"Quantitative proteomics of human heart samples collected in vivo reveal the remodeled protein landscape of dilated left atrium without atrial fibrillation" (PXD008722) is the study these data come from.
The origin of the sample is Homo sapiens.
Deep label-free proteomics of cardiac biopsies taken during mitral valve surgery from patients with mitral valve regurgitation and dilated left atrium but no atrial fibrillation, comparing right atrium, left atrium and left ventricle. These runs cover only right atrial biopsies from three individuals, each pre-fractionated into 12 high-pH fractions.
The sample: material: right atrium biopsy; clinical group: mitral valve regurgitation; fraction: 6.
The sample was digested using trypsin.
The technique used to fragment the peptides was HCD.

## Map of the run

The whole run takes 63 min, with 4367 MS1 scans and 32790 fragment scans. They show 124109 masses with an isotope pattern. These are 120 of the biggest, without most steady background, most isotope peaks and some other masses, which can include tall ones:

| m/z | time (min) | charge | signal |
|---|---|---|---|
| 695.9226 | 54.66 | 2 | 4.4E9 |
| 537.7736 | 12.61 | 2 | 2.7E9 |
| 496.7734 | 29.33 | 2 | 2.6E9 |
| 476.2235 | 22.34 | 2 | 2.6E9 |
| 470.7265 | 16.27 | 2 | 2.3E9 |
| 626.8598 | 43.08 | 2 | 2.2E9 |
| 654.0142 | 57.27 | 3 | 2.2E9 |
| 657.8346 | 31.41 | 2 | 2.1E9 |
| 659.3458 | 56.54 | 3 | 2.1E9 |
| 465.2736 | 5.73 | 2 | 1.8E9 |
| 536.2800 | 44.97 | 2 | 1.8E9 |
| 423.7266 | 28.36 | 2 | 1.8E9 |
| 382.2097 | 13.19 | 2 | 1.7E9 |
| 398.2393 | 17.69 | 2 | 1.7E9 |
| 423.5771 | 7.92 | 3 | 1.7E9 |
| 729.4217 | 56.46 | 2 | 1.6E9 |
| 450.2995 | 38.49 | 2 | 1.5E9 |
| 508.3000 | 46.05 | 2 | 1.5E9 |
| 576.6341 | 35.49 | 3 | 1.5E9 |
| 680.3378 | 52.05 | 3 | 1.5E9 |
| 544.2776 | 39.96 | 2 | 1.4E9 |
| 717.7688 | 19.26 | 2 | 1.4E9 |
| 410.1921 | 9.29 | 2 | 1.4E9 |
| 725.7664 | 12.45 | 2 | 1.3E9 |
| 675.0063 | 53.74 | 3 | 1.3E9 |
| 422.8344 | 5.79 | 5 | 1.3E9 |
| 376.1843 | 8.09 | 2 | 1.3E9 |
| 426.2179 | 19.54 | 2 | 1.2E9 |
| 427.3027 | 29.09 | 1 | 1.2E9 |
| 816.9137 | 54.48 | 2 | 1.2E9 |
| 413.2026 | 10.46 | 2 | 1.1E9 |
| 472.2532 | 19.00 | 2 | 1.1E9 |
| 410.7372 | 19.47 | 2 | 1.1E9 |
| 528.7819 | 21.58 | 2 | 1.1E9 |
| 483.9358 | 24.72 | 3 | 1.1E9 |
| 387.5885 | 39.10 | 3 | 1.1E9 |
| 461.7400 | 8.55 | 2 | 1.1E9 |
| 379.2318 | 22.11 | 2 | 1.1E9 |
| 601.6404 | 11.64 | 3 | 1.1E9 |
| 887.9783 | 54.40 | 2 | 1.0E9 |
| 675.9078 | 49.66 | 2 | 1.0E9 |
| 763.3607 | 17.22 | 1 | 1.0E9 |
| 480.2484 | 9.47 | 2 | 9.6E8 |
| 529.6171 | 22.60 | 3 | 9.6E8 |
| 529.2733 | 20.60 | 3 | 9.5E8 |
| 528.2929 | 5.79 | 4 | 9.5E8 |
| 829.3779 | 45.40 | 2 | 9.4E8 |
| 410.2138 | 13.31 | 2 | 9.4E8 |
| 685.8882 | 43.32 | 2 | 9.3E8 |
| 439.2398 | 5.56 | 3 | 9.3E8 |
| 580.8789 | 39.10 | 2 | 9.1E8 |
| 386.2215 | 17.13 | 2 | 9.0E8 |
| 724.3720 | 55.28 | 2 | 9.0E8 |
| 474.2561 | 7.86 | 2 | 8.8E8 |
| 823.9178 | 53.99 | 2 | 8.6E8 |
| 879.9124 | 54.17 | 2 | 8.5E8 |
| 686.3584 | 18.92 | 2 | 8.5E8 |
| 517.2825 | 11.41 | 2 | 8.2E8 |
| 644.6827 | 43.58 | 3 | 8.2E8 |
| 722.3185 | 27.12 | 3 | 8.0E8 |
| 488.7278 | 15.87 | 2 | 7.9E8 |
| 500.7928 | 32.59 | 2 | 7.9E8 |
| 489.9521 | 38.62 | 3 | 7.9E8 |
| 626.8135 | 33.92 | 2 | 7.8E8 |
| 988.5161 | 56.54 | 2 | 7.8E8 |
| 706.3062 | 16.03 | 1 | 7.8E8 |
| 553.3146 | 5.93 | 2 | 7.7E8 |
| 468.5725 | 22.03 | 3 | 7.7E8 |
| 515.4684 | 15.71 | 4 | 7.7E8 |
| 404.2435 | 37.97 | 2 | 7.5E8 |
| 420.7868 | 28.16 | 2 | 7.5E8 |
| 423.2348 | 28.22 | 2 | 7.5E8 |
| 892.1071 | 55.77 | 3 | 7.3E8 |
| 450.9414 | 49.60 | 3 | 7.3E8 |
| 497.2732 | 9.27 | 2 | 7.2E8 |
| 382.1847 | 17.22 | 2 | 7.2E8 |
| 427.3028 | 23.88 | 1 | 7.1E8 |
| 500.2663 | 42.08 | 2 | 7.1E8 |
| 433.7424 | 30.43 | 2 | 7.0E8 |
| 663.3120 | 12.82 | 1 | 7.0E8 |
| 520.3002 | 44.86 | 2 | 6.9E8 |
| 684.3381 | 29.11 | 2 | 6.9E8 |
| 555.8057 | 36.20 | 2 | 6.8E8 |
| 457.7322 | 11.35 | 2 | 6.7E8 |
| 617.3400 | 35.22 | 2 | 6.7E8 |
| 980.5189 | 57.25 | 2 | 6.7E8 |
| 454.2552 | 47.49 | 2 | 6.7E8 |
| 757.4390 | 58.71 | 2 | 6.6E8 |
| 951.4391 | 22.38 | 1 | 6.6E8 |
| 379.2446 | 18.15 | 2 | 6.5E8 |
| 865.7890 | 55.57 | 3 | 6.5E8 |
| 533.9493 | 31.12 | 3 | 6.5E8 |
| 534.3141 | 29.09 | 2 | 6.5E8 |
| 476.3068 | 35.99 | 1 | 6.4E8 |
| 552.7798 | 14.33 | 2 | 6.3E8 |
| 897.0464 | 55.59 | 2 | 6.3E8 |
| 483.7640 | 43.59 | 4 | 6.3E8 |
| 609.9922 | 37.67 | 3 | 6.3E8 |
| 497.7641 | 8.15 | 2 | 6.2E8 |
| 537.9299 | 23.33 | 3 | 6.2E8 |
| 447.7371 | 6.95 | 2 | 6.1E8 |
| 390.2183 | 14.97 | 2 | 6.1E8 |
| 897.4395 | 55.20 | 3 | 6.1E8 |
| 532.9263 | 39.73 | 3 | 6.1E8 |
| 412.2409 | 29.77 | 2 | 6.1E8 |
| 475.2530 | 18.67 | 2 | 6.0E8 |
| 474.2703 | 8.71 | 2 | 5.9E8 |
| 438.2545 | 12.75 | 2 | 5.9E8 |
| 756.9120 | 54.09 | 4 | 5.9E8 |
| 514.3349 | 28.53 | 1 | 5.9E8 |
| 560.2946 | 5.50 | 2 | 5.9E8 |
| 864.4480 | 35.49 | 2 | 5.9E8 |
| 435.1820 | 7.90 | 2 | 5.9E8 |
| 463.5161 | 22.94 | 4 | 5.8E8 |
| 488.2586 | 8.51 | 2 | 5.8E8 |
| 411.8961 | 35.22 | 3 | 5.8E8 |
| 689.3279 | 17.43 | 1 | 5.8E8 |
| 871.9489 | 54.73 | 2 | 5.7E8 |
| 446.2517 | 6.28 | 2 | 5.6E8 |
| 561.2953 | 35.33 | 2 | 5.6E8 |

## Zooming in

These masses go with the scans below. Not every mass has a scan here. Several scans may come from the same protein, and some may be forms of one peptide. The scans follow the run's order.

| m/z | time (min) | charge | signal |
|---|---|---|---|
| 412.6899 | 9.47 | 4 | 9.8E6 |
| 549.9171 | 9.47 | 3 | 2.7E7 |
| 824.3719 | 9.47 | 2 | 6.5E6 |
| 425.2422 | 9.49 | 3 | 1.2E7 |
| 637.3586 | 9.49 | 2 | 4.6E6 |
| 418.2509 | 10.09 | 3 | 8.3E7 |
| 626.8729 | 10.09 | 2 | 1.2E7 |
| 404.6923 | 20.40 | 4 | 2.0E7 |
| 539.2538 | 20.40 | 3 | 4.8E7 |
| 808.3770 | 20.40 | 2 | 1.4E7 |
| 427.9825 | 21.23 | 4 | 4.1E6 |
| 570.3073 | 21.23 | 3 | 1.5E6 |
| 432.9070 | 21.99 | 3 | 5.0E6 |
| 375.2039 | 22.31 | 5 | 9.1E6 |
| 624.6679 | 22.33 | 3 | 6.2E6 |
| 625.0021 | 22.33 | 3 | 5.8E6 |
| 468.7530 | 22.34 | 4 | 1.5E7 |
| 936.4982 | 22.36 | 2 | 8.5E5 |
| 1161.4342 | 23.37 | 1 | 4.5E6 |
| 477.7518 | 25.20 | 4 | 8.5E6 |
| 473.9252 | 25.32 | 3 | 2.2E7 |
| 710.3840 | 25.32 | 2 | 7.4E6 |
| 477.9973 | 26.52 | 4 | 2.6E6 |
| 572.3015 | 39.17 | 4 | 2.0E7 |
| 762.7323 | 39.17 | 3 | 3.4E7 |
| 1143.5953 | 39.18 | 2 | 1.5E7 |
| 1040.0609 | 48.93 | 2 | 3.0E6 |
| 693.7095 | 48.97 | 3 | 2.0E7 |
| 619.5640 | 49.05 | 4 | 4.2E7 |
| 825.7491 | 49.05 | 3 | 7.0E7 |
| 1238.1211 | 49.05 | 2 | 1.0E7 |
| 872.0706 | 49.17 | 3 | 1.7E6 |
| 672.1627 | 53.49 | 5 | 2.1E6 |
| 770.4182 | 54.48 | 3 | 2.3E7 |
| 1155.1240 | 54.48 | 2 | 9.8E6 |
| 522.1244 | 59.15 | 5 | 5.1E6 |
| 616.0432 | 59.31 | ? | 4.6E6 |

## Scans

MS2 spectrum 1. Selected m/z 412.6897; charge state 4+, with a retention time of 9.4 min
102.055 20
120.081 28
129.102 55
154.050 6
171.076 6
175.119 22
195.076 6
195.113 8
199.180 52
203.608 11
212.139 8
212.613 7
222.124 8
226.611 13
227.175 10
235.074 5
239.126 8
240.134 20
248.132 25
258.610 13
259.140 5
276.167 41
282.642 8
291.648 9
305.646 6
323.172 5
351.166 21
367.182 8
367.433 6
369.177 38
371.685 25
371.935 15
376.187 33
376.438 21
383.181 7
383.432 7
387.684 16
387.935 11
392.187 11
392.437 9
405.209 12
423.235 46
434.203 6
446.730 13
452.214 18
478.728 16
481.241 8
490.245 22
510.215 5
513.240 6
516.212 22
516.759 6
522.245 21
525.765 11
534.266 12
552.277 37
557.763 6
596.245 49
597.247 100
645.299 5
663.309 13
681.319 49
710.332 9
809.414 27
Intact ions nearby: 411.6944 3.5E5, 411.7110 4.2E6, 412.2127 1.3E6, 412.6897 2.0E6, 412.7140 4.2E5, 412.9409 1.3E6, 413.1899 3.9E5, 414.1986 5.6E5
Sequence: EKEM(+15.99)ASM(+15.99)KEEFTR, 0.99
Fragment annotation:
175.119,y1 +R
276.167,y2 +T
423.235,y3 +F
552.277,y4 +E
681.319,y5 +E
809.414,y6 +K
405.209,y6++
478.728,y7++ +M(+15.99)
522.245,y8++ +S
557.763,y9++ +A
259.140,y2-NH3
203.608,y3-NH3++
534.266,y4-H2O
663.309,y5-H2O
446.730,y7-CH4SO++
490.245,y8-CH4SO++
513.240,y8-H2O++
525.765,y9-CH4SO++
240.134,b2-H2O
369.177,b3-H2O
516.212,b4-H2O
258.610,b4-H2O++
102.055,a1
235.074,internal-SM(+15.99)
434.203,internal-ASM(+15.99)K
120.081,immonium F

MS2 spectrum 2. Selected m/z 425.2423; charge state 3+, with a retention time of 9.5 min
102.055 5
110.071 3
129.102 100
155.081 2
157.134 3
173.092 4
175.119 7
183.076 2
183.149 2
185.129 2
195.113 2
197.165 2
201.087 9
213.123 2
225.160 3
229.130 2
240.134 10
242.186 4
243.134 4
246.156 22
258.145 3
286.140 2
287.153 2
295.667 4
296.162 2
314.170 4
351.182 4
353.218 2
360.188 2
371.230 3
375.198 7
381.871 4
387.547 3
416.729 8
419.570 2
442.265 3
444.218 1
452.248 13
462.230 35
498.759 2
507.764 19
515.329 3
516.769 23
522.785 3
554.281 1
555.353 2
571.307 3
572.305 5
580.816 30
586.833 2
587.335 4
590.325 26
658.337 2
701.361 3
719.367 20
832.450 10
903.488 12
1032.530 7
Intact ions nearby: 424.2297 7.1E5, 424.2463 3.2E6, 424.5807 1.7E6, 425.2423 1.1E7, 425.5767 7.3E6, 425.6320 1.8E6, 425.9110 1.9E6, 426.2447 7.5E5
Sequence: LKEALEKSEAR, 0.99
Fragment annotation:
175.119,y1 +R
246.156,y2 +A
375.198,y3 +E
462.230,y4 +S
590.325,y5 +K
295.667,y5++
719.367,y6 +E
360.188,y6++
832.450,y7 +L
416.729,y7++
903.488,y8 +A
452.248,y8++
1032.530,y9 +E
516.769,y9++
580.816,y10++ +K
387.547,y10+++
242.186,b2 +LK
371.230,b3 +E
442.265,b4 +A
555.353,b5 +L
229.130,y2-NH3
444.218,y4-H2O
287.153,y5-NH3++
701.361,y6-H2O
351.182,y6-H2O++
507.764,y9-H2O++
225.160,b2-NH3
353.218,b3-H2O
213.123,b4-NH3++
419.570,parent-NH3+++
157.134,internal-AL-CO
173.092,internal-EA-CO
183.076,internal-EA-H2O
185.129,internal-AL
201.087,internal-EA
240.134,internal-KE-H2O
243.134,internal-LE
258.145,internal-KE
296.162,internal-EAL-H2O
314.170,internal-EAL
102.055,immonium E

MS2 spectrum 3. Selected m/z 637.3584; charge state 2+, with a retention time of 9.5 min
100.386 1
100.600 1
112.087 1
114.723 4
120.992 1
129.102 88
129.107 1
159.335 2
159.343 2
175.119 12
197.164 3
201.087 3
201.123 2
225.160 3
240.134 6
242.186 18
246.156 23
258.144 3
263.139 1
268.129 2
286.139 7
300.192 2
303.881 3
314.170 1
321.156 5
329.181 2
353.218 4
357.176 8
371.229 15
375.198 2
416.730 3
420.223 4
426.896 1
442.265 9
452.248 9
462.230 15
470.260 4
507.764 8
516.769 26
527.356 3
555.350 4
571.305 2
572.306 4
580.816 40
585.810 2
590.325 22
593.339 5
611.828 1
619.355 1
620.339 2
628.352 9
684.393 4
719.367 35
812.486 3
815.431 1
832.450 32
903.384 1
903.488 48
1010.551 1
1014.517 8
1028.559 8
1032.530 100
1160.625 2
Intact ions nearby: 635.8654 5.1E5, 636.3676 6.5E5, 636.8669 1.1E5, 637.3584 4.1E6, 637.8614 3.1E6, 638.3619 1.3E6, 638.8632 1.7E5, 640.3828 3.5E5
The same neutral mass as scan 2, in a different charge state and at about the same time. Shared peaks include that scan's y6, y7, y7++, y8, y8++, y9, y9++ and y10++.
Sequence: LKEALEKSEAR, 0.99
Fragment annotation:
175.119,y1 +R
246.156,y2 +A
375.198,y3 +E
462.230,y4 +S
590.325,y5 +K
719.367,y6 +E
832.450,y7 +L
416.730,y7++
903.488,y8 +A
452.248,y8++
1032.530,y9 +E
516.769,y9++
1160.625,y10 +K
580.816,y10++
242.186,b2 +LK
371.229,b3 +E
442.265,b4 +A
555.350,b5 +L
684.393,b6 +E
812.486,b7 +K
1028.559,b9 +SE
815.431,y7-NH3
1014.517,y9-H2O
507.764,y9-H2O++
225.160,b2-NH3
353.218,b3-H2O
1010.551,b9-H2O
527.356,a5
628.352,parent-H2O++
201.087,internal-EA
240.134,internal-KE-H2O
258.144,internal-KE
314.170,internal-EAL
329.181,internal-KEA
112.087,immonium R-NH3

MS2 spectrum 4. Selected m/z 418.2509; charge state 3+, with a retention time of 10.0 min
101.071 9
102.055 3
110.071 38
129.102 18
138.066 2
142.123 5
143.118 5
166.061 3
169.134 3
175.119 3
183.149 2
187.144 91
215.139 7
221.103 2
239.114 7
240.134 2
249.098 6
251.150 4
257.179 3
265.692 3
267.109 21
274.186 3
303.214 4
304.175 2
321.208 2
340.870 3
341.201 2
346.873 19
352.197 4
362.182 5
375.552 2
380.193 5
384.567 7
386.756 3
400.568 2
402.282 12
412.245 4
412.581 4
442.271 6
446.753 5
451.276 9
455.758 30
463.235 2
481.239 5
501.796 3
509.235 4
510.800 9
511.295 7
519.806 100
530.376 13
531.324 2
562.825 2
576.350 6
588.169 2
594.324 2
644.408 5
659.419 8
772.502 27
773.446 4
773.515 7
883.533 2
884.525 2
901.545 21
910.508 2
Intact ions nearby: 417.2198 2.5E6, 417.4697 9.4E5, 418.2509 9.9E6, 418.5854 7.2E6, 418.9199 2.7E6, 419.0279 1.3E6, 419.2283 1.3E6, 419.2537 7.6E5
Sequence: TIHELEKVRK, 0.99
Fragment annotation:
303.214,y2 +RK
402.282,y3 +V
530.376,y4 +K
265.692,y4++
659.419,y5 +E
772.502,y6 +L
386.756,y6++
901.545,y7 +E
451.276,y7++
519.806,y8++ +H
346.873,y8+++
576.350,y9++ +I
384.567,y9+++
215.139,b2 +TI
352.197,b3 +H
481.239,b4 +E
594.324,b5 +L
129.102,y1-H2O
257.179,y4-NH3++
321.208,y5-H2O++
883.533,y7-H2O
884.525,y7-NH3
442.271,y7-H2O++
510.800,y8-H2O++
511.295,y8-NH3++
187.144,a2
412.245,parent-H2O+++
239.114,internal-HE-CO
249.098,internal-HE-H2O
251.150,internal-IH
267.109,internal-HE
362.182,internal-IHE-H2O
380.193,internal-IHE
509.235,internal-HELE
102.055,immonium E
110.071,immonium H
412.581,parent-H2O+++ isotope

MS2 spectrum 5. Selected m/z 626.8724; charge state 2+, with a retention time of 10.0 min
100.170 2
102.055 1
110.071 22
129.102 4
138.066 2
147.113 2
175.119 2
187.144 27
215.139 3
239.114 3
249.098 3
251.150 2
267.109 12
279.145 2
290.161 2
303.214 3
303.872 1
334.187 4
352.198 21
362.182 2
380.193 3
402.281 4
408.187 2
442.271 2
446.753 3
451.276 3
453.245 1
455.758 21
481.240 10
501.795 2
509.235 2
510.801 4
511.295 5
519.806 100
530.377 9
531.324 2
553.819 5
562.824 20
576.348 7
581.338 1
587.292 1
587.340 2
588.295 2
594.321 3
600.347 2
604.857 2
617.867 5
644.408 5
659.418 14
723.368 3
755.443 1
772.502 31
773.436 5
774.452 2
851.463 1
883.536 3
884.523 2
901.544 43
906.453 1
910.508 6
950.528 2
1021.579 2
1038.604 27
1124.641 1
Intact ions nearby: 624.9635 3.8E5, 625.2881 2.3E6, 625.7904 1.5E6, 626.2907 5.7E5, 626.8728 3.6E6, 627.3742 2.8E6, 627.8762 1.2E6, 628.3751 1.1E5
Same neutral mass as scan 4, in a different charge state and at about the same time. Shared peaks include that scan's y3, y4, y5, y6, y7, y7++, y8++ and y9++.
Sequence: TIHELEKVRK, 0.99
Fragment annotation:
147.113,y1 +K
303.214,y2 +R
402.281,y3 +V
530.377,y4 +K
659.418,y5 +E
772.502,y6 +L
901.544,y7 +E
451.276,y7++
1038.604,y8 +H
519.806,y8++
576.348,y9++ +I
215.139,b2 +TI
352.198,b3 +H
481.240,b4 +E
594.321,b5 +L
723.368,b6 +E
851.463,b7 +K
950.528,b8 +V
553.819,b9++ +R
129.102,y1-H2O
883.536,y7-H2O
884.523,y7-NH3
442.271,y7-H2O++
1021.579,y8-NH3
510.801,y8-H2O++
511.295,y8-NH3++
334.187,b3-H2O
187.144,a2
453.245,a4
617.867,parent-H2O++
239.114,internal-HE-CO
249.098,internal-HE-H2O
251.150,internal-IH
267.109,internal-HE
362.182,internal-IHE-H2O
380.193,internal-IHE
509.235,internal-HELE
102.055,immonium E
110.071,immonium H

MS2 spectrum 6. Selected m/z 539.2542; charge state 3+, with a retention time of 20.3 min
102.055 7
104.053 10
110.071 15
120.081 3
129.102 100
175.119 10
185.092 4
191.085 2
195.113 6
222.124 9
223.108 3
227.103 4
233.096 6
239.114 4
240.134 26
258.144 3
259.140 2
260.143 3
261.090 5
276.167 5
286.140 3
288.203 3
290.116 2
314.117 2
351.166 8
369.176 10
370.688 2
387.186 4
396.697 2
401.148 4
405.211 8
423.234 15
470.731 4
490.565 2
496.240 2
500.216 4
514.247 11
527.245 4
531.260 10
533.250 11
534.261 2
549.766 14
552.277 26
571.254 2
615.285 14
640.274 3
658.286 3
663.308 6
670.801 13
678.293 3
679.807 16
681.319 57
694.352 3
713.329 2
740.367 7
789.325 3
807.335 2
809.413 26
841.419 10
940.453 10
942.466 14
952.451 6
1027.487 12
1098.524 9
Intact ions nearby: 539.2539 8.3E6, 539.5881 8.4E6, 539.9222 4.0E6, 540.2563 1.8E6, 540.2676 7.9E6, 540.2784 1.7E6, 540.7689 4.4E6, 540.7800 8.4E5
Compared with scan 1, this peptide measures about 31.99 Da lighter. Shared peaks include that scan's y1, y2, y3, y4, y5, y6 and y6++.
Sequence: EKEMASMKEEFTR, 0.99
Fragment annotation:
175.119,y1 +R
276.167,y2 +T
423.234,y3 +F
552.277,y4 +E
681.319,y5 +E
809.413,y6 +K
405.211,y6++
940.453,y7 +M
470.731,y7++
1027.487,y8 +S
514.247,y8++
1098.524,y9 +A
549.766,y9++
615.285,y10++ +M
679.807,y11++ +E
496.240,y12+++ +K
258.144,b2 +EK
387.186,b3 +E
807.335,b7
670.801,b11++
259.140,y2-NH3
534.261,y4-H2O
663.308,y5-H2O
396.697,y6-NH3++
240.134,b2-H2O
369.176,b3-H2O
185.092,b3-H2O++
500.216,b4-H2O
571.254,b5-H2O
658.286,b6-H2O
789.325,b7-H2O
102.055,a1
533.250,parent-H2O+++
233.096,internal-EM-CO
260.143,internal-MK
261.090,internal-EM
290.116,internal-MAS
104.053,immonium M
120.081,immonium F

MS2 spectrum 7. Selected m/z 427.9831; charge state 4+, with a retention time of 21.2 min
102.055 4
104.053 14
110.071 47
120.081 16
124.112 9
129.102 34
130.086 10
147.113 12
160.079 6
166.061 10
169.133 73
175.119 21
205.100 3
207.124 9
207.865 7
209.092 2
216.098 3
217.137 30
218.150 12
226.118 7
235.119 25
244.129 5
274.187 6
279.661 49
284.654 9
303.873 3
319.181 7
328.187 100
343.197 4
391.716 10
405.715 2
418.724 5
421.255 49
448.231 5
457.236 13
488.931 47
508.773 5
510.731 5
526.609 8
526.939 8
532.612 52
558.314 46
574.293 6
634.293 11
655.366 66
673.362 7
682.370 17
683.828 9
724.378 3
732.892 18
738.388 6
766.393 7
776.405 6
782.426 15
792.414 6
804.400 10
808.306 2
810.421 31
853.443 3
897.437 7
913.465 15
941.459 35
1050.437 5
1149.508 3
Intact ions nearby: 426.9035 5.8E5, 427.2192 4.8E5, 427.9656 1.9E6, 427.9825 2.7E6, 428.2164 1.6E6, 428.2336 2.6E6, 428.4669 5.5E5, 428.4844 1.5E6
Sequence: LMTNLRSTHPHFVR, 0.90; or LMSNLRTTHPHFVR, 0.05
Fragment annotation for the first candidate:
175.119,y1 +R
274.187,y2 +V
421.255,y3 +F
558.314,y4 +H
279.661,y4++
655.366,y5 +P
328.187,y5++
682.370,y11++
732.892,y12++ +T
488.931,y12+++
532.612,y13+++ +M
673.362,y11-H2O++
724.378,y12-NH3++
217.137,a2
207.124,internal-HP-CO
216.098,internal-TN
235.119,internal-HP
104.053,immonium M
110.071,immonium H
120.081,immonium F

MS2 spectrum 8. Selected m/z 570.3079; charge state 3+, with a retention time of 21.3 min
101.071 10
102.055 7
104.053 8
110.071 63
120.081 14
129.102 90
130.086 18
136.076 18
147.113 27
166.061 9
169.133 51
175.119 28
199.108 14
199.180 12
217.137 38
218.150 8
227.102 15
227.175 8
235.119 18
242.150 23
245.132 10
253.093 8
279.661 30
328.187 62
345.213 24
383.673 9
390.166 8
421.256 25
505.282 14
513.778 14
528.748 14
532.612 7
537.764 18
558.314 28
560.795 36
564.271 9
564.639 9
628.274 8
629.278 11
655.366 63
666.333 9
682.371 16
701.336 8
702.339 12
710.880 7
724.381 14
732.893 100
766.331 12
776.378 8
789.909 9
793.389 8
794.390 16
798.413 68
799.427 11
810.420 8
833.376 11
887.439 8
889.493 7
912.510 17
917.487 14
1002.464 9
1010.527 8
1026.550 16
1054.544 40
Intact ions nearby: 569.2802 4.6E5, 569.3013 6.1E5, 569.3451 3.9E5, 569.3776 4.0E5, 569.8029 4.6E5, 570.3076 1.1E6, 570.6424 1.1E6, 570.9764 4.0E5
The same neutral mass as scan 7, at another charge and at about the same time. Shared peaks include that scan's y3, y4, y4++, y5, y5++, y11++, y12++ and y13+++.
Sequence: LMTNLRSTHPHFVR, 0.95
Fragment annotation:
175.119,y1 +R
421.256,y3 +FV
558.314,y4 +H
279.661,y4++
655.366,y5 +P
328.187,y5++
682.371,y11++
732.893,y12++ +T
798.413,y13++ +M
532.612,y13+++
245.132,b2 +LM
917.487,b8
1054.544,b9 +H
724.381,y12-NH3++
217.137,a2
889.493,a8
1026.550,a9
235.119,internal-HP
104.053,immonium M
110.071,immonium H
120.081,immonium F

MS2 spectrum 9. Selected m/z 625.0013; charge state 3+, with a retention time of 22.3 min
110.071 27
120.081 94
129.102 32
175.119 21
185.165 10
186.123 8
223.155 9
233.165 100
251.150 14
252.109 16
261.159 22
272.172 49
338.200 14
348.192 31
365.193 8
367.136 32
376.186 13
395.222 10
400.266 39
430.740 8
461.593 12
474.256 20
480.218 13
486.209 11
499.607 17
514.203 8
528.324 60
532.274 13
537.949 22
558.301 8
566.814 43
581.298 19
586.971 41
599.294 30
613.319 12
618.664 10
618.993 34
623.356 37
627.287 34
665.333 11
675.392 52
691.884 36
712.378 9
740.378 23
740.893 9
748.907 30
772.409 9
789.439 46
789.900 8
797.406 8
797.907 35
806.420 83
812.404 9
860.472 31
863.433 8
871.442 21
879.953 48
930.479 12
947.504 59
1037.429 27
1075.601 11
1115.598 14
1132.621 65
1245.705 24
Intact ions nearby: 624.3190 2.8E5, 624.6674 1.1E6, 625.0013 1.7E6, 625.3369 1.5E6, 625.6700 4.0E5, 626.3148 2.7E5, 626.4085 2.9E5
Sequence: LFDNHLGKSANFQKPR with an M+1 precursor, 0.99
Fragment annotation:
175.119,y1 +R
272.172,y2 +P
400.266,y3 +K
528.324,y4 +Q
675.392,y5 +F
338.200,y5++
789.439,y6 +N
395.222,y6++
860.472,y7 +A
430.740,y7++
947.504,y8 +S
474.256,y8++
1075.601,y9 +K
1132.621,y10 +G
566.814,y10++
1245.705,y11 +L
623.356,y11++
691.884,y12++ +H
748.907,y13++ +N
499.607,y13+++
806.420,y14++ +D
537.949,y14+++
879.953,y15++ +F
586.971,y15+++
261.159,b2 +LF
376.186,b3 +D
627.287,b5 +NH
740.378,b6 +L
772.409,y6-NH3
930.479,y8-NH3
1115.598,y10-NH3
558.301,y10-NH3++
797.907,y14-NH3++
871.442,y15-NH3++
233.165,a2
348.192,a3
599.294,a5
712.378,a6
618.664,parent-H2O+++
618.993,parent-NH3+++
186.123,internal-GK
223.155,internal-HL-CO
251.150,internal-HL
252.109,internal-NH
365.193,internal-NHL
367.136,internal-DNH
480.218,internal-DNHL
514.203,internal-FDNH
110.071,immonium H
120.081,immonium F

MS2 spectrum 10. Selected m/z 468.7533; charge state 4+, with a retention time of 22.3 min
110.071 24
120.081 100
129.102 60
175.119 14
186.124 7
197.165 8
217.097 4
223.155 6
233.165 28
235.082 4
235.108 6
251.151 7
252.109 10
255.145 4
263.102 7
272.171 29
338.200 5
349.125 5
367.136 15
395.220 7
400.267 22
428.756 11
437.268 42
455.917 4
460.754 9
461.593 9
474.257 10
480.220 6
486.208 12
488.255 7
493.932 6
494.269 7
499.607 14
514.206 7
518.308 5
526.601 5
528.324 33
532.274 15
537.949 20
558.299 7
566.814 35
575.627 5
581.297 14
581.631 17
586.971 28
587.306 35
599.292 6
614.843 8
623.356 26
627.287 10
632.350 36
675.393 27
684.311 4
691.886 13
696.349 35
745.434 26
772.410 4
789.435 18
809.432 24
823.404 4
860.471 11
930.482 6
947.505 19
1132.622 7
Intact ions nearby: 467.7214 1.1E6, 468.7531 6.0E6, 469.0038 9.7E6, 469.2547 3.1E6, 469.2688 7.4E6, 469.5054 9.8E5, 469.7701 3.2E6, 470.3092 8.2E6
Sequence: LFDNHLGKSANFQKPR, 0.99
Fragment annotation:
175.119,y1 +R
272.171,y2 +P
400.267,y3 +K
528.324,y4 +Q
675.393,y5 +F
338.200,y5++
789.435,y6 +N
395.220,y6++
860.471,y7 +A
947.505,y8 +S
474.257,y8++
1132.622,y10 +GK
566.814,y10++
623.356,y11++ +L
691.886,y12++ +H
461.593,y12+++
499.607,y13+++ +N
537.949,y14+++ +D
586.971,y15+++ +F
627.287,b5
255.145,y2-NH3
772.410,y6-NH3
930.482,y8-NH3
558.299,y10-NH3++
614.843,y11-NH3++
233.165,a2
599.292,a5
186.124,internal-GK
223.155,internal-HL-CO
235.108,internal-FD-CO
251.151,internal-HL
252.109,internal-NH
263.102,internal-FD
367.136,internal-DNH
480.220,internal-DNHL
514.206,internal-FDNH
110.071,immonium H
120.081,immonium F
587.306,y15+++ isotope

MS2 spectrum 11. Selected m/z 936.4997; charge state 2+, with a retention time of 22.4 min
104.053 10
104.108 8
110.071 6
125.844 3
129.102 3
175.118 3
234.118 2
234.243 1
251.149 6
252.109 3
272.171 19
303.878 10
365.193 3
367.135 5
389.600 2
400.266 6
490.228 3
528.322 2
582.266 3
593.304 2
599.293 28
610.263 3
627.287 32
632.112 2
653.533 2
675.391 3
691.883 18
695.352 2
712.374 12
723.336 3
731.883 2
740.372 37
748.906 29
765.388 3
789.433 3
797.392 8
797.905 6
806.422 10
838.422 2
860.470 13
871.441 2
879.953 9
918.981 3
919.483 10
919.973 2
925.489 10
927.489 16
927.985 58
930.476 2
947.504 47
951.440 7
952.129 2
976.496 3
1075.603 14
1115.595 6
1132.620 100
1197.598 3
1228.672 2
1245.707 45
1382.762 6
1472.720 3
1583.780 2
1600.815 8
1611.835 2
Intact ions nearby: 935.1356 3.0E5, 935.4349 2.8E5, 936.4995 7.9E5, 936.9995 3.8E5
Same neutral mass as scan 10, in a different charge state and at about the same time. Recurring here: that scan's y3, y4, y5, y6, y7, y8, y10 and y12++.
Sequence: LFDNHLGKSANFQKPR, 0.99
Fragment annotation:
175.118,y1 +R
272.171,y2 +P
400.266,y3 +K
528.322,y4 +Q
675.391,y5 +F
789.433,y6 +N
860.470,y7 +A
947.504,y8 +S
1075.603,y9 +K
1132.620,y10 +G
1245.707,y11 +L
1382.762,y12 +H
691.883,y12++
748.906,y13++ +N
1611.835,y14 +D
806.422,y14++
879.953,y15++ +F
490.228,b4
627.287,b5 +H
740.372,b6 +L
797.392,b7 +G
925.489,b8 +K
1197.598,b11 +SAN
1472.720,b13 +FQ
1600.815,b14 +K
930.476,y8-NH3
1115.595,y10-NH3
1228.672,y11-NH3
797.905,y14-NH3++
871.441,y15-NH3++
610.263,b5-NH3
723.336,b6-NH3
1583.780,b14-NH3
599.293,a5
712.374,a6
927.489,parent-H2O++
927.985,parent-NH3++
251.149,internal-HL
252.109,internal-NH
365.193,internal-NHL
367.135,internal-DNH
110.071,immonium H

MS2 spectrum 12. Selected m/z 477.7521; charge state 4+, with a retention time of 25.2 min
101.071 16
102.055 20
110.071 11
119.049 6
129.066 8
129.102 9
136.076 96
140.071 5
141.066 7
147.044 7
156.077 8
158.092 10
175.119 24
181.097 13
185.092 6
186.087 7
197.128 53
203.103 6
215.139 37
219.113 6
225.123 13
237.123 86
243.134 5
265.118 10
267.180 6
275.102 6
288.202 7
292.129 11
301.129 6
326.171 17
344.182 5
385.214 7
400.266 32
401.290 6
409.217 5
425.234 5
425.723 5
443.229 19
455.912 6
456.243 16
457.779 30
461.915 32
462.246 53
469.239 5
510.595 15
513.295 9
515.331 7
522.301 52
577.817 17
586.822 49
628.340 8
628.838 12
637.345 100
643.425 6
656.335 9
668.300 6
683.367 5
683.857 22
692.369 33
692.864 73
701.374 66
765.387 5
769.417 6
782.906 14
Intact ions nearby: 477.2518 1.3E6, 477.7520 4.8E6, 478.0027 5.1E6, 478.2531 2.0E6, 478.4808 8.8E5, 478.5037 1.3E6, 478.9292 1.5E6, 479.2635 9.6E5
Sequence: ELTYQTEEDRKNILR, 0.50; or ELTYQTEEDRKNLLR, 0.50
Fragment annotation for the first candidate:
175.119,y1 +R
288.202,y2 +L
401.290,y3 +I
515.331,y4 +N
643.425,y5 +K
400.266,y6++ +R
267.180,y6+++
457.779,y7++ +D
522.301,y8++ +E
586.822,y9++ +E
637.345,y10++ +T
425.234,y10+++
701.374,y11++ +Q
782.906,y12++ +Y
243.134,b2 +EL
344.182,b3 +T
158.092,y1-NH3
513.295,y8-H2O++
577.817,y9-H2O++
628.340,y10-H2O++
628.838,y10-NH3++
692.369,y11-H2O++
692.864,y11-NH3++
225.123,b2-H2O
326.171,b3-H2O
102.055,a1
215.139,a2
237.123,internal-TY-CO
265.118,internal-TY
292.129,internal-YQ
101.071,immonium Q
136.076,immonium Y

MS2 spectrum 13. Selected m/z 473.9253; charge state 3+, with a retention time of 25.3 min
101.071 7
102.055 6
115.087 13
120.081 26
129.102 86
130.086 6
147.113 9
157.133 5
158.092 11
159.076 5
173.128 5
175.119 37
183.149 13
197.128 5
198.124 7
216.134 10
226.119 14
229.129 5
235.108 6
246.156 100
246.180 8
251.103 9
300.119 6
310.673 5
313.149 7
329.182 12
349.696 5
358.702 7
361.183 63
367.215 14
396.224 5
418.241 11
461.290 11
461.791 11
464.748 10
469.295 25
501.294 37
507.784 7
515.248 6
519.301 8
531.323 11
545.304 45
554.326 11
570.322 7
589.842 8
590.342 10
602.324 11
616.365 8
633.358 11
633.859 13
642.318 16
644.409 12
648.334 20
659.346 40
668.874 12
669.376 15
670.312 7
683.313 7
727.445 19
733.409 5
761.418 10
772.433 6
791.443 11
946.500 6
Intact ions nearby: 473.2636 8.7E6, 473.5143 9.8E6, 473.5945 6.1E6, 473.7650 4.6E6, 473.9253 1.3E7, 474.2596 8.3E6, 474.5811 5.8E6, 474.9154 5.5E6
Sequence: KKDFELNALN(+0.98)AR, 0.99
Fragment annotation:
175.119,y1 +R
246.156,y2 +A
361.183,y3 +N(+0.98)
545.304,y5 +AL
659.346,y6 +N
772.433,y7 +L
129.102,b2++ +KK
648.334,b5 +DFE
761.418,b6 +L
946.500,b8 +NA
158.092,y1-NH3
229.129,y2-NH3
642.318,y6-NH3
464.748,b8-H2O++
102.055,immonium E
120.081,immonium F

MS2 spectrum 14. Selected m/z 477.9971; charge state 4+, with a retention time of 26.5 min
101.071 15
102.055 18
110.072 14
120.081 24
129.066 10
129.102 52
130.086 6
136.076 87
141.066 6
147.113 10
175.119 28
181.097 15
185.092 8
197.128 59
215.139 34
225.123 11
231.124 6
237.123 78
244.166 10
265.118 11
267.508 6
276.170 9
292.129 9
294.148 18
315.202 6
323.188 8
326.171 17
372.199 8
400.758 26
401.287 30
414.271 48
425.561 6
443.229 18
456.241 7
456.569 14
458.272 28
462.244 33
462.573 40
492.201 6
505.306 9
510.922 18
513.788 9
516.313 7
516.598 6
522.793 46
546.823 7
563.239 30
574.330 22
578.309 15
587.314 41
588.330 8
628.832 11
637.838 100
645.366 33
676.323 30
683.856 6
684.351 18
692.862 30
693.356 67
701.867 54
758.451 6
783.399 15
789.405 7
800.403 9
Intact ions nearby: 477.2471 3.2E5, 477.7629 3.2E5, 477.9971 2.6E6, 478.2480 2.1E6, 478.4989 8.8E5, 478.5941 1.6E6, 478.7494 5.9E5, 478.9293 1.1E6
Sequence: ELTYQTEEDRKN(+0.98)ILR, 0.50; or ELTYQTEEDRKN(+0.98)LLR, 0.50
Fragment annotation for the first candidate:
175.119,y1 +R
401.287,y3 +IL
516.313,y4 +N(+0.98)
400.758,y6++ +RK
267.508,y6+++
458.272,y7++ +D
522.793,y8++ +E
587.314,y9++ +E
637.838,y10++ +T
425.561,y10+++
701.867,y11++ +Q
783.399,y12++ +Y
513.788,y8-H2O++
578.309,y9-H2O++
628.832,y10-H2O++
692.862,y11-H2O++
693.356,y11-NH3++
225.123,b2-H2O
326.171,b3-H2O
102.055,a1
215.139,a2
237.123,internal-TY-CO
265.118,internal-TY
292.129,internal-YQ
101.071,immonium Q
136.076,immonium Y

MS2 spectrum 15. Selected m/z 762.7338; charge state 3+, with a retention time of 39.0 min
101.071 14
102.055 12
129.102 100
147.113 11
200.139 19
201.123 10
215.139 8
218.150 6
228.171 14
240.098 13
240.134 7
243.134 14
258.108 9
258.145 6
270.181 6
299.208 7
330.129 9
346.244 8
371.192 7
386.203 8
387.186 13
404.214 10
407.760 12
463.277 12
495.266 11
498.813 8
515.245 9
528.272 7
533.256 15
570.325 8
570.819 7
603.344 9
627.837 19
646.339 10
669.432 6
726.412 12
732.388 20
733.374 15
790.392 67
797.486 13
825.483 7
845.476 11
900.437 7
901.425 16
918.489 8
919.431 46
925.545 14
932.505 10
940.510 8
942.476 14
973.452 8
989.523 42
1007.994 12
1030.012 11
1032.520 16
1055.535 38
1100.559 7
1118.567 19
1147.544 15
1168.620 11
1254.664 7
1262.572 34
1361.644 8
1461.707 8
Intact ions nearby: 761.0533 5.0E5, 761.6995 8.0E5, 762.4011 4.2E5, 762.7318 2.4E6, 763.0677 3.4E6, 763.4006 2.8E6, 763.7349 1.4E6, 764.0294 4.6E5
Sequence: AKVKLEQQVDDLEGSLEQEK, 0.99
Fragment annotation:
147.113,y1 +K
404.214,y3 +QE
533.256,y4 +E
646.339,y5 +L
733.374,y6 +S
790.392,y7 +G
919.431,y8 +E
1032.520,y9 +L
1147.544,y10 +D
1262.572,y11 +D
1361.644,y12 +V
200.139,b2 +AK
299.208,b3 +V
669.432,b6 +KLE
797.486,b7 +Q
925.545,b8 +Q
463.277,b8++
570.325,b10++ +VD
1254.664,b11 +D
627.837,b11++
129.102,y1-H2O
258.145,y2-H2O
386.203,y3-H2O
387.186,y3-NH3
515.245,y4-H2O
901.425,y8-H2O
201.123,internal-SL
215.139,internal-LE-CO
228.171,internal-KV
240.098,internal-EQ-H2O
243.134,internal-LE
258.108,internal-EQ
330.129,internal-VDD
371.192,internal-LEQ
101.071,immonium Q
102.055,immonium E

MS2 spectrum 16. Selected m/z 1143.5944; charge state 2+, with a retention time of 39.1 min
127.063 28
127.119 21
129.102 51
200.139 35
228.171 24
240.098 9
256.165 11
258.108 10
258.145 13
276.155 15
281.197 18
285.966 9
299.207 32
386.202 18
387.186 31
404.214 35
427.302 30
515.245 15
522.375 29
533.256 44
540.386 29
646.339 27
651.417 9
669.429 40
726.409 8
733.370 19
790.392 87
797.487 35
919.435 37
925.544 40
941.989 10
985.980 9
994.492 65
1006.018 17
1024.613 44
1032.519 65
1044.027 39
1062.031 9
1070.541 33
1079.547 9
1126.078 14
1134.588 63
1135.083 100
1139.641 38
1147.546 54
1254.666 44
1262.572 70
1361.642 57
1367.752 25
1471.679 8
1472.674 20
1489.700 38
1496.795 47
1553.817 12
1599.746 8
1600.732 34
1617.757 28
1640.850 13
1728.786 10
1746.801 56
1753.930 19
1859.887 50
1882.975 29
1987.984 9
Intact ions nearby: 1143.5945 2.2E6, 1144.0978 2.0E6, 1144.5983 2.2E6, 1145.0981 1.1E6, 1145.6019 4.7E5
The same neutral mass as scan 15, in a different charge state and at about the same time. Recurring here: scan 15's y5, y6, y7, y8, y9, y10, y11 and y12.
Sequence: AKVKLEQQVDDLEGSLEQEK, 0.99
Fragment annotation:
276.155,y2 +EK
404.214,y3 +Q
533.256,y4 +E
646.339,y5 +L
733.370,y6 +S
790.392,y7 +G
919.435,y8 +E
1032.519,y9 +L
1147.546,y10 +D
1262.572,y11 +D
1361.642,y12 +V
1489.700,y13 +Q
1617.757,y14 +Q
1746.801,y15 +E
1859.887,y16 +L
1987.984,y17 +K
994.492,y17++
1044.027,y18++ +V
200.139,b2 +AK
299.207,b3 +V
427.302,b4 +K
540.386,b5 +L
669.429,b6 +E
797.487,b7 +Q
925.544,b8 +Q
1024.613,b9 +V
1139.641,b10 +D
1254.666,b11 +D
1367.752,b12 +L
1496.795,b13 +E
1553.817,b14 +G
1640.850,b15 +S
1753.930,b16 +L
1882.975,b17 +E
941.989,b17++
1006.018,b18++ +Q
1070.541,b19++ +E
129.102,y1-H2O
258.145,y2-H2O
386.202,y3-H2O
387.186,y3-NH3
515.245,y4-H2O
1471.679,y13-H2O
1472.674,y13-NH3
1599.746,y14-H2O
1600.732,y14-NH3
1728.786,y15-H2O
985.980,y17-NH3++
281.197,b3-H2O
522.375,b5-H2O
651.417,b6-H2O
1062.031,b19-NH3++
1134.588,parent-H2O++
1135.083,parent-NH3++
228.171,internal-KV
240.098,internal-EQ-H2O
258.108,internal-EQ

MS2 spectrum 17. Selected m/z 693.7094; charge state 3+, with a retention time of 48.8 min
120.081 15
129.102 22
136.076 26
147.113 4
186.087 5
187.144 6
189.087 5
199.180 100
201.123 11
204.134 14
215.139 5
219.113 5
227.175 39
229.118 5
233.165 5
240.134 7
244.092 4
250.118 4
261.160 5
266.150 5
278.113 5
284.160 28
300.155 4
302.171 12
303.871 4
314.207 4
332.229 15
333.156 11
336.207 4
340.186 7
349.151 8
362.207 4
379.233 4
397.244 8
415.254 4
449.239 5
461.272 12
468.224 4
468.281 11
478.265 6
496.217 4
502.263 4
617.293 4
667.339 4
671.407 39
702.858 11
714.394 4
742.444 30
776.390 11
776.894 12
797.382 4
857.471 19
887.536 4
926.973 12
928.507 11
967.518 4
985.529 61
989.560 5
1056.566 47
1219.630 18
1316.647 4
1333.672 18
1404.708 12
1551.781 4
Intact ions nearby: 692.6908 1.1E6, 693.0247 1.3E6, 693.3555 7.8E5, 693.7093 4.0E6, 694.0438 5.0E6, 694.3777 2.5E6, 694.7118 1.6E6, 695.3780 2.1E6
Sequence: LLSTLFANYAGADAPIEKGK, 0.99
Fragment annotation:
147.113,y1 +K
204.134,y2 +G
332.229,y3 +K
461.272,y4 +E
671.407,y6 +PI
336.207,y6++
742.444,y7 +A
857.471,y8 +D
928.507,y9 +A
985.529,y10 +G
1056.566,y11 +A
1219.630,y12 +Y
1333.672,y13 +N
667.339,y13++
1404.708,y14 +A
702.858,y14++
1551.781,y15 +F
776.390,y15++
926.973,y18++ +STL
227.175,b2 +LL
314.207,b3 +S
415.254,b4 +T
129.102,y1-H2O
967.518,y10-H2O
1316.647,y13-NH3
397.244,b4-H2O
199.180,a2
186.087,internal-AN
187.144,internal-TL-CO
189.087,internal-ST
201.123,internal-LS
215.139,internal-TL
219.113,internal-FA
233.165,internal-LF-CO
244.092,internal-GAD
250.118,internal-NY-CO
261.160,internal-LF
278.113,internal-NY
284.160,internal-LST-H2O
302.171,internal-LST
333.156,internal-FAN
340.186,internal-PIE
349.151,internal-ANY
362.207,internal-TLF
449.239,internal-STLF
468.281,internal-PIEK
496.217,internal-FANY
120.081,immonium F
136.076,immonium Y
776.894,y15++ isotope

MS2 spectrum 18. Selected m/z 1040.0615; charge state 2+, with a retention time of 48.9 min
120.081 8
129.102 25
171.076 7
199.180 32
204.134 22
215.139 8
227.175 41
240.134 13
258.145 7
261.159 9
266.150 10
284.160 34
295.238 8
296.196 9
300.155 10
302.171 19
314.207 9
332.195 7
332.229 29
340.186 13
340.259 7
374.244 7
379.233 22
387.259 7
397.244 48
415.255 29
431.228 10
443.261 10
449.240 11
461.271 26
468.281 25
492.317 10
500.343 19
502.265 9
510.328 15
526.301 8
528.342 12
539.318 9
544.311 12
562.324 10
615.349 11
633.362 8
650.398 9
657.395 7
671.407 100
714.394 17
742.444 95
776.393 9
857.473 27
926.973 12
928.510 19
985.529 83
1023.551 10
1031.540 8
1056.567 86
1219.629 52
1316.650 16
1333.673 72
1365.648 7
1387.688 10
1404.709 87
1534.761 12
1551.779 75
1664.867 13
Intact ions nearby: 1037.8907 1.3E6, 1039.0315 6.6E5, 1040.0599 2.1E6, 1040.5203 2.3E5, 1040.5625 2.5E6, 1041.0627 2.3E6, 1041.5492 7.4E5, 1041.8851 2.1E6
Same neutral mass as scan 17, at another charge and at about the same time. The peaks in common include scan 17's y10, y11, y12, y13, y14, y15, y15++ and y18++.
Sequence: LLSTLFANYAGADAPIEKGK, 0.99
Fragment annotation:
204.134,y2 +GK
332.229,y3 +K
461.271,y4 +E
671.407,y6 +PI
742.444,y7 +A
857.473,y8 +D
928.510,y9 +A
985.529,y10 +G
1056.567,y11 +A
1219.629,y12 +Y
1333.673,y13 +N
1404.709,y14 +A
1551.779,y15 +F
776.393,y15++
1664.867,y16 +L
926.973,y18++ +ST
227.175,b2 +LL
314.207,b3 +S
415.255,b4 +T
528.342,b5 +L
1023.551,b9
129.102,y1-H2O
443.261,y4-H2O
1316.650,y13-NH3
1387.688,y14-NH3
1534.761,y15-NH3
296.196,b3-H2O
397.244,b4-H2O
510.328,b5-H2O
657.395,b6-H2O
199.180,a2
387.259,a4
500.343,a5
1031.540,parent-NH3++
215.139,internal-TL
240.134,internal-EK-H2O
258.145,internal-EK
261.159,internal-LF
284.160,internal-LST-H2O
302.171,internal-LST
332.195,internal-LFA
340.186,internal-PIE
449.240,internal-STLF
468.281,internal-PIEK
120.081,immonium F

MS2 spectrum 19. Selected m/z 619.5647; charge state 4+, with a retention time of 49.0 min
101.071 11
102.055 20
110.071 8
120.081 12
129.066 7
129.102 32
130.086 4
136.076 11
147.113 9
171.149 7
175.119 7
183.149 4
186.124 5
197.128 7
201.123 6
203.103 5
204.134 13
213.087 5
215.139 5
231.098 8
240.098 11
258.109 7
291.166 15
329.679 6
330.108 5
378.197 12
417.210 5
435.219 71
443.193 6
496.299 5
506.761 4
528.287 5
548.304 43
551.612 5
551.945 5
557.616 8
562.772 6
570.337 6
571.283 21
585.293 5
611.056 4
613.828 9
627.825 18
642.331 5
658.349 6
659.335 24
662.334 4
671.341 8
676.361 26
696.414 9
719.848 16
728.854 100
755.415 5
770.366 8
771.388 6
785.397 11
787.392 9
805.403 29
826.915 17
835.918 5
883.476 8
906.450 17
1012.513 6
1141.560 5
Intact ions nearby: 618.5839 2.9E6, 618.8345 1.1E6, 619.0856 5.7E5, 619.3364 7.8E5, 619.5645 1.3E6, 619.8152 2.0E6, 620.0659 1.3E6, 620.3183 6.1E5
Sequence: RENKNLQEEISDLTEQLGSSGK, 0.99
Fragment annotation:
147.113,y1 +K
204.134,y2 +G
291.166,y3 +S
378.197,y4 +S
435.219,y5 +G
548.304,y6 +L
676.361,y7 +Q
805.403,y8 +E
906.450,y9 +T
528.287,b4
642.331,b5 +N
755.415,b6 +L
883.476,b7 +Q
1012.513,b8 +E
506.761,b8++
1141.560,b9 +E
571.283,b9++
627.825,b10++ +I
671.341,b11++ +S
728.854,b12++ +D
785.397,b13++ +L
835.918,b14++ +T
557.616,b14+++
129.102,y1-H2O
130.086,y1-NH3
186.124,y2-H2O
417.210,y5-H2O
658.349,y7-H2O
659.335,y7-NH3
329.679,y7-H2O++
787.392,y8-H2O
562.772,b9-NH3++
662.334,b11-H2O++
719.848,b12-H2O++
826.915,b14-H2O++
197.128,internal-LT-H2O
201.123,internal-IS
203.103,internal-TE-CO
213.087,internal-TE-H2O
215.139,internal-LT
231.098,internal-TE
240.098,internal-QE-H2O
258.109,internal-QE
101.071,immonium Q
102.055,immonium E

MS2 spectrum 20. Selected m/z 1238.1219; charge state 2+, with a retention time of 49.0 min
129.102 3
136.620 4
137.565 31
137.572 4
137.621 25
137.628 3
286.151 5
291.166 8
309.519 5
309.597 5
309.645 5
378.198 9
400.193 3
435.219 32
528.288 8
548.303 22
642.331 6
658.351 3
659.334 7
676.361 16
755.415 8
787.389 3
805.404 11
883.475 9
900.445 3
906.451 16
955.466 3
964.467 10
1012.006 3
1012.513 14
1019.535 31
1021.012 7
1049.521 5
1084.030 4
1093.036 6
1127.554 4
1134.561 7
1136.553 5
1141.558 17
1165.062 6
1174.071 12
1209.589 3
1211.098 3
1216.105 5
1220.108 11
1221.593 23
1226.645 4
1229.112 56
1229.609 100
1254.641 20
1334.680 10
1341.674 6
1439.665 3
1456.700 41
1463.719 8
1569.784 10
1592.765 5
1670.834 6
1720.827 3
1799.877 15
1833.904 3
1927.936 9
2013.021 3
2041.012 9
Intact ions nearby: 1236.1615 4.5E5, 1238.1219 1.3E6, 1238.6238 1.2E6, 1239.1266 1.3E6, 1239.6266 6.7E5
Same neutral mass as scan 19, in a different charge state and at about the same time. The peaks in common include that scan's b9, y3, y4, y5, y6, y7, y8 and y9.
Sequence: RENKNLQEEISDLTEQLGSSGK, 0.99
Fragment annotation:
291.166,y3 +SGK
378.198,y4 +S
435.219,y5 +G
548.303,y6 +L
676.361,y7 +Q
805.404,y8 +E
906.451,y9 +T
1019.535,y10 +L
1134.561,y11 +D
1221.593,y12 +S
1334.680,y13 +I
1463.719,y14 +E
1592.765,y15 +E
1720.827,y16 +Q
1833.904,y17 +L
286.151,b2 +RE
400.193,b3 +N
528.288,b4 +K
642.331,b5 +N
755.415,b6 +L
883.475,b7 +Q
1012.513,b8 +E
1141.558,b9 +E
1254.641,b10 +I
1341.674,b11 +S
1456.700,b12 +D
1569.784,b13 +L
1670.834,b14 +T
1799.877,b15 +E
900.445,b15++
1927.936,b16 +Q
964.467,b16++
2041.012,b17 +L
1021.012,b17++
1049.521,b18++ +G
1093.036,b19++ +S
1136.553,b20++ +S
1165.062,b21++ +G
129.102,y1-H2O
658.351,y7-H2O
659.334,y7-NH3
787.389,y8-H2O
1439.665,b12-NH3
955.466,b16-H2O++
1012.006,b17-H2O++
1084.030,b19-H2O++
1127.554,b20-H2O++
1226.645,a10
2013.021,a17
1229.112,parent-H2O++
1229.609,parent-NH3++

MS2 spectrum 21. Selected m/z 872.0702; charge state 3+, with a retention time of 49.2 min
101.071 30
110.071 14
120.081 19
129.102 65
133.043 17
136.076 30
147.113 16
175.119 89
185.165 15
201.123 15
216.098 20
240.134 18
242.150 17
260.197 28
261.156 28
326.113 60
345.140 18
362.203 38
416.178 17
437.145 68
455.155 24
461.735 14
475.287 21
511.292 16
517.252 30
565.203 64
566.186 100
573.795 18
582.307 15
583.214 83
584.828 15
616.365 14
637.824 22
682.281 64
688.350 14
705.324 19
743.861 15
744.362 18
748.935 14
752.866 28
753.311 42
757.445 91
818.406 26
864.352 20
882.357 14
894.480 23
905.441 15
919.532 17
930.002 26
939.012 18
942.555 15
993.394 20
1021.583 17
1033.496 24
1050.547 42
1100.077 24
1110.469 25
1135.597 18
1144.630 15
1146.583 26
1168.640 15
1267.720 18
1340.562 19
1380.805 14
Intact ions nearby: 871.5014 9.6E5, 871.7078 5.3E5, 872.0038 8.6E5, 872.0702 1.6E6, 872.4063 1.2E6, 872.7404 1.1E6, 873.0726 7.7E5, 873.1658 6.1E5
Sequence: KKM(+15.99)DADLSQLQTEVEEAVQEC(+47.98)R, 0.90
Fragment annotation:
175.119,y1 +R
326.113,y2 +C(+47.98)
455.155,y3 +E
583.214,y4 +Q
682.281,y5 +V
882.357,y7 +EA
1110.469,y9 +VE
1340.562,y11 +TE
129.102,b2++ +KK
705.324,b6
818.406,b7 +L
905.441,b8 +S
1033.496,b9 +Q
517.252,b9++
1146.583,b10 +L
573.795,b10++
637.824,b11++ +Q
688.350,b12++ +T
752.866,b13++ +E
437.145,y3-H2O
565.203,y4-H2O
566.186,y4-NH3
864.352,y7-H2O
993.394,y8-H2O
743.861,b13-H2O++
744.362,b13-NH3++
201.123,internal-LS
216.098,internal-SQ
242.150,internal-QL
101.071,immonium Q

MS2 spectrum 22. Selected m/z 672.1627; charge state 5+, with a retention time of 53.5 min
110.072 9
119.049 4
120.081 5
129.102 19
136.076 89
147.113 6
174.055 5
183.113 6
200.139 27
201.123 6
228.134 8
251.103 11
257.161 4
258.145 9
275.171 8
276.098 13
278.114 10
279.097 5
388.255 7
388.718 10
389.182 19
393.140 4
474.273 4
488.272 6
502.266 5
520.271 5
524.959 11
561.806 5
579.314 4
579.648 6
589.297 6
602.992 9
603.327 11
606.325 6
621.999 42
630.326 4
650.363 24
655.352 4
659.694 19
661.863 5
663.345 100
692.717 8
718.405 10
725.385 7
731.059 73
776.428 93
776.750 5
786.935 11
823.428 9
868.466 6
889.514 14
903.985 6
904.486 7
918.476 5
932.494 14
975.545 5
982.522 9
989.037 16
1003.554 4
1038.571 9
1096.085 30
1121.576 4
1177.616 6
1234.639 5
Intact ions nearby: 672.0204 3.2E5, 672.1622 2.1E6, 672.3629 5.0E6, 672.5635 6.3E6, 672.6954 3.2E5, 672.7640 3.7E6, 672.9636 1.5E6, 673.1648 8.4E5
Sequence: NIKGKPEAHFSLIHYAGIVDYNIIGW(+31.99)LQK, 0.90
Fragment annotation:
147.113,y1 +K
275.171,y2 +Q
388.255,y3 +L
606.325,y4 +W(+31.99)
663.345,y5 +G
776.428,y6 +I
388.718,y6++
889.514,y7 +I
1003.554,y8 +N
228.134,b2 +NI
975.545,b9
488.272,b9++
561.806,b10++ +F
661.863,b12++ +SL
718.405,b13++ +I
786.935,b14++ +H
524.959,b14+++
868.466,b15++ +Y
579.314,b15+++
903.985,b16++ +A
602.992,b16+++
932.494,b17++ +G
621.999,b17+++
989.037,b18++ +I
659.694,b18+++
1038.571,b19++ +V
692.717,b19+++
1096.085,b20++ +D
731.059,b20+++
1177.616,b21++ +Y
1234.639,b22++ +N
823.428,b22+++
129.102,y1-H2O
257.161,y2-H2O
258.145,y2-NH3
589.297,y4-NH3
200.139,a2
183.113,internal-SL-H2O
201.123,internal-SL
251.103,internal-DY-CO
276.098,internal-GW(+31.99)
278.114,internal-YN
279.097,internal-DY
389.182,internal-IGW(+31.99)
393.140,internal-DYN
502.266,internal-IIGW(+31.99)
110.072,immonium H
120.081,immonium F
136.076,immonium Y
579.648,b15+++ isotope
603.327,b16+++ isotope
904.486,b16++ isotope

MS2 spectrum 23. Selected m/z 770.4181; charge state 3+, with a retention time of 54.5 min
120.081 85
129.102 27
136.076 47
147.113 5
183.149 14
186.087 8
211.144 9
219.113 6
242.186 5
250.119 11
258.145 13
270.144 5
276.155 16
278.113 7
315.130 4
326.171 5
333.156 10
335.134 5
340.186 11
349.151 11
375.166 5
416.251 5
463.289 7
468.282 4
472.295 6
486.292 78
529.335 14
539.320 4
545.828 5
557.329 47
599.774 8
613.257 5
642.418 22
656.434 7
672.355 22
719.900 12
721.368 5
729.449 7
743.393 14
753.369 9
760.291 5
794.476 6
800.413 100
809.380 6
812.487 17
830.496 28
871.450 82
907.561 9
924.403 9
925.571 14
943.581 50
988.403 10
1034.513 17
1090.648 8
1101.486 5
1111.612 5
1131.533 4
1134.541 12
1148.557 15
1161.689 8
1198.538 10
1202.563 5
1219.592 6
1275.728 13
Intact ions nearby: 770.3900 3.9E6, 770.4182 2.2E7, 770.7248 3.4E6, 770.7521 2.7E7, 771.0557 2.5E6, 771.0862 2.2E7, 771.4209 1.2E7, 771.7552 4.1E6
Sequence: SSLKLLSTLFANYAGADAPIEK, 0.99
Fragment annotation:
147.113,y1 +K
276.155,y2 +E
486.292,y4 +PI
557.329,y5 +A
672.355,y6 +D
743.393,y7 +A
800.413,y8 +G
871.450,y9 +A
1034.513,y10 +Y
1148.557,y11 +N
1219.592,y12 +A
1111.612,y21++
416.251,b4
529.335,b5 +L
642.418,b6 +L
729.449,b7 +S
830.496,b8 +T
943.581,b9 +L
472.295,b9++
1090.648,b10 +F
545.828,b10++
1161.689,b11 +A
1275.728,b12 +N
719.900,b13++ +Y
129.102,y1-H2O
258.145,y2-H2O
468.282,y4-H2O
539.320,y5-H2O
1131.533,y11-NH3
1202.563,y12-NH3
270.144,b3-H2O
812.487,b8-H2O
925.571,b9-H2O
463.289,b9-H2O++
183.149,internal-PI-CO
186.087,internal-AN
211.144,internal-PI
219.113,internal-FA
242.186,internal-LK
250.119,internal-NY-CO
278.113,internal-NY
315.130,internal-AGAD
333.156,internal-FAN
340.186,internal-PIE
349.151,internal-ANY
120.081,immonium F
136.076,immonium Y

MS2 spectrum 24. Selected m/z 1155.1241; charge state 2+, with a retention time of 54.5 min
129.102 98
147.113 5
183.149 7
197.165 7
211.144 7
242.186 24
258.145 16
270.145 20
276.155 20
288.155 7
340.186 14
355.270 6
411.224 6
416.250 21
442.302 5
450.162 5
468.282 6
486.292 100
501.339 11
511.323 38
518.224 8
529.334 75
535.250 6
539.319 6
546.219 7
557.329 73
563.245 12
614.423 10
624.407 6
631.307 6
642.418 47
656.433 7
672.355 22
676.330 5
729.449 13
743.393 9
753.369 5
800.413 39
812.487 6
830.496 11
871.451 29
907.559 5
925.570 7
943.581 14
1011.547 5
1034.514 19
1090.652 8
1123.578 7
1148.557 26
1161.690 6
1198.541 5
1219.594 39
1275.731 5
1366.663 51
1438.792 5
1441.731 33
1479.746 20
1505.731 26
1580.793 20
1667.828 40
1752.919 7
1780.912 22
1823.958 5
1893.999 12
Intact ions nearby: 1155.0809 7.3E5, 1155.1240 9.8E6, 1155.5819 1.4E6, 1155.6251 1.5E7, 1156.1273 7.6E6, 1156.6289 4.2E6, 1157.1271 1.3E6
Same neutral mass as scan 23, in a different charge state and at about the same time. Shared peaks include that scan's y5, y6, y7, y8, y9, y10, y11 and y12.
Sequence: SSLKLLSTLFANYAGADAPIEK, 0.99
Fragment annotation:
147.113,y1 +K
276.155,y2 +E
486.292,y4 +PI
557.329,y5 +A
672.355,y6 +D
743.393,y7 +A
800.413,y8 +G
871.451,y9 +A
1034.514,y10 +Y
1148.557,y11 +N
1219.594,y12 +A
1366.663,y13 +F
1479.746,y14 +L
1580.793,y15 +T
1667.828,y16 +S
1780.912,y17 +L
1893.999,y18 +L
1011.547,y19++ +K
288.155,b3 +SSL
416.250,b4 +K
529.334,b5 +L
642.418,b6 +L
729.449,b7 +S
830.496,b8 +T
943.581,b9 +L
1090.652,b10 +F
1161.690,b11 +A
1275.731,b12 +N
1438.792,b13 +Y
1752.919,b17
1823.958,b18 +A
129.102,y1-H2O
258.145,y2-H2O
468.282,y4-H2O
539.319,y5-H2O
270.145,b3-H2O
511.323,b5-H2O
624.407,b6-H2O
812.487,b8-H2O
925.570,b9-H2O
501.339,a5
614.423,a6
183.149,internal-PI-CO
211.144,internal-PI
242.186,internal-LK
340.186,internal-PIE
355.270,internal-LKL
411.224,internal-APIE
442.302,internal-SLKL

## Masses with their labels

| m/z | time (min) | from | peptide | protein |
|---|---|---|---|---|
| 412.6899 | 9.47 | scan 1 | EKEM(+15.99)ASM(+15.99)KEEFTR | MYH7 |
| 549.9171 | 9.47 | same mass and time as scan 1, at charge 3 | EKEM(+15.99)ASM(+15.99)KEEFTR | MYH7 |
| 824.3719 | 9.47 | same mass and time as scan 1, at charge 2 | EKEM(+15.99)ASM(+15.99)KEEFTR | MYH7 |
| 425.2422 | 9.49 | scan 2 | LKEALEKSEAR | MYH7 |
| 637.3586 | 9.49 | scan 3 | LKEALEKSEAR | MYH7 |
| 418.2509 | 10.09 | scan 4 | TIHELEKVRK | MYH7 |
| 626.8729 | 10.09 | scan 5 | TIHELEKVRK | MYH7 |
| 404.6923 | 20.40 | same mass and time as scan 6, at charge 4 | EKEMASMKEEFTR | MYH7 |
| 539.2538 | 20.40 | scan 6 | EKEMASMKEEFTR | MYH7 |
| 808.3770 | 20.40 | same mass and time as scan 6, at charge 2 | EKEMASMKEEFTR | MYH7 |
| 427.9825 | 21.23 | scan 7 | LMTNLRSTHPHFVR | MYH7 (or a close relative) |
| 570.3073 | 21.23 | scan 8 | LMTNLRSTHPHFVR | MYH7 (or a close relative) |
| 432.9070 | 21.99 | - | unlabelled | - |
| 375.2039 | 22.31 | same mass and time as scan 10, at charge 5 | LFDNHLGKSANFQKPR | MYH7 |
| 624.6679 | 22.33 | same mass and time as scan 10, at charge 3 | LFDNHLGKSANFQKPR | MYH7 |
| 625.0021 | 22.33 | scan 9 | LFDNHLGKSANFQKPR with an M+1 precursor | MYH7 |
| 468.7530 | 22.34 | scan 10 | LFDNHLGKSANFQKPR | MYH7 |
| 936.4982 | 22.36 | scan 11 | LFDNHLGKSANFQKPR | MYH7 |
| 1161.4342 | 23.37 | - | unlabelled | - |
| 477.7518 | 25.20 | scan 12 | ELTYQTEEDRKNILR (I or L uncertain) | MYH7 (or a close relative) |
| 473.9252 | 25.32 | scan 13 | KKDFELNALN(+0.98)AR | MYH7 |
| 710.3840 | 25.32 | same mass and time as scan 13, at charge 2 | KKDFELNALN(+0.98)AR | MYH7 |
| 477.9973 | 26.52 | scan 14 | ELTYQTEEDRKN(+0.98)ILR (I or L uncertain) | MYH7 (or a close relative) |
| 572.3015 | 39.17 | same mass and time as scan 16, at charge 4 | AKVKLEQQVDDLEGSLEQEK | MYH7 |
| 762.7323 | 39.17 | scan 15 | AKVKLEQQVDDLEGSLEQEK | MYH7 |
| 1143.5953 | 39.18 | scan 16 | AKVKLEQQVDDLEGSLEQEK | MYH7 |
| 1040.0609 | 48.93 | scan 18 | LLSTLFANYAGADAPIEKGK | MYH7 |
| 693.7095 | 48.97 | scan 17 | LLSTLFANYAGADAPIEKGK | MYH7 |
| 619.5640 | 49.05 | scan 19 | RENKNLQEEISDLTEQLGSSGK | MYH7 |
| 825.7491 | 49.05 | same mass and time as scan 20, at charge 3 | RENKNLQEEISDLTEQLGSSGK | MYH7 |
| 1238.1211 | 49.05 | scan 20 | RENKNLQEEISDLTEQLGSSGK | MYH7 |
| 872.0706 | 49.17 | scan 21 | KKM(+15.99)DADLSQLQTEVEEAVQEC(+47.98)R | MYH7 |
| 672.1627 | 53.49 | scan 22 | NIKGKPEAHFSLIHYAGIVDYNIIGW(+31.99)LQK | MYH7 |
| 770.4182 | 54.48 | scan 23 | SSLKLLSTLFANYAGADAPIEK | MYH7 |
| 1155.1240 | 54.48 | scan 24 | SSLKLLSTLFANYAGADAPIEK | MYH7 |
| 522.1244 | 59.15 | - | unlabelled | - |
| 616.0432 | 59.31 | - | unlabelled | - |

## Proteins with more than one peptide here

- Scans 1, 2, 3, 4, 5, 6, 7, 8, 9, 10, 11, 12, 13, 14, 15, 16, 17, 18, 19, 20, 21, 22, 23 and 24: 13 peptides of Myosin-7 (MYH7, P12883). These scans cover residues 552-596, 612-635, 658-671, 846-869, 1023-1042, 1082-1093, 1500-1531, 1728-1749 and 1849-1863 of its 1935 residues. 2 of the peptides could also come from a close relative.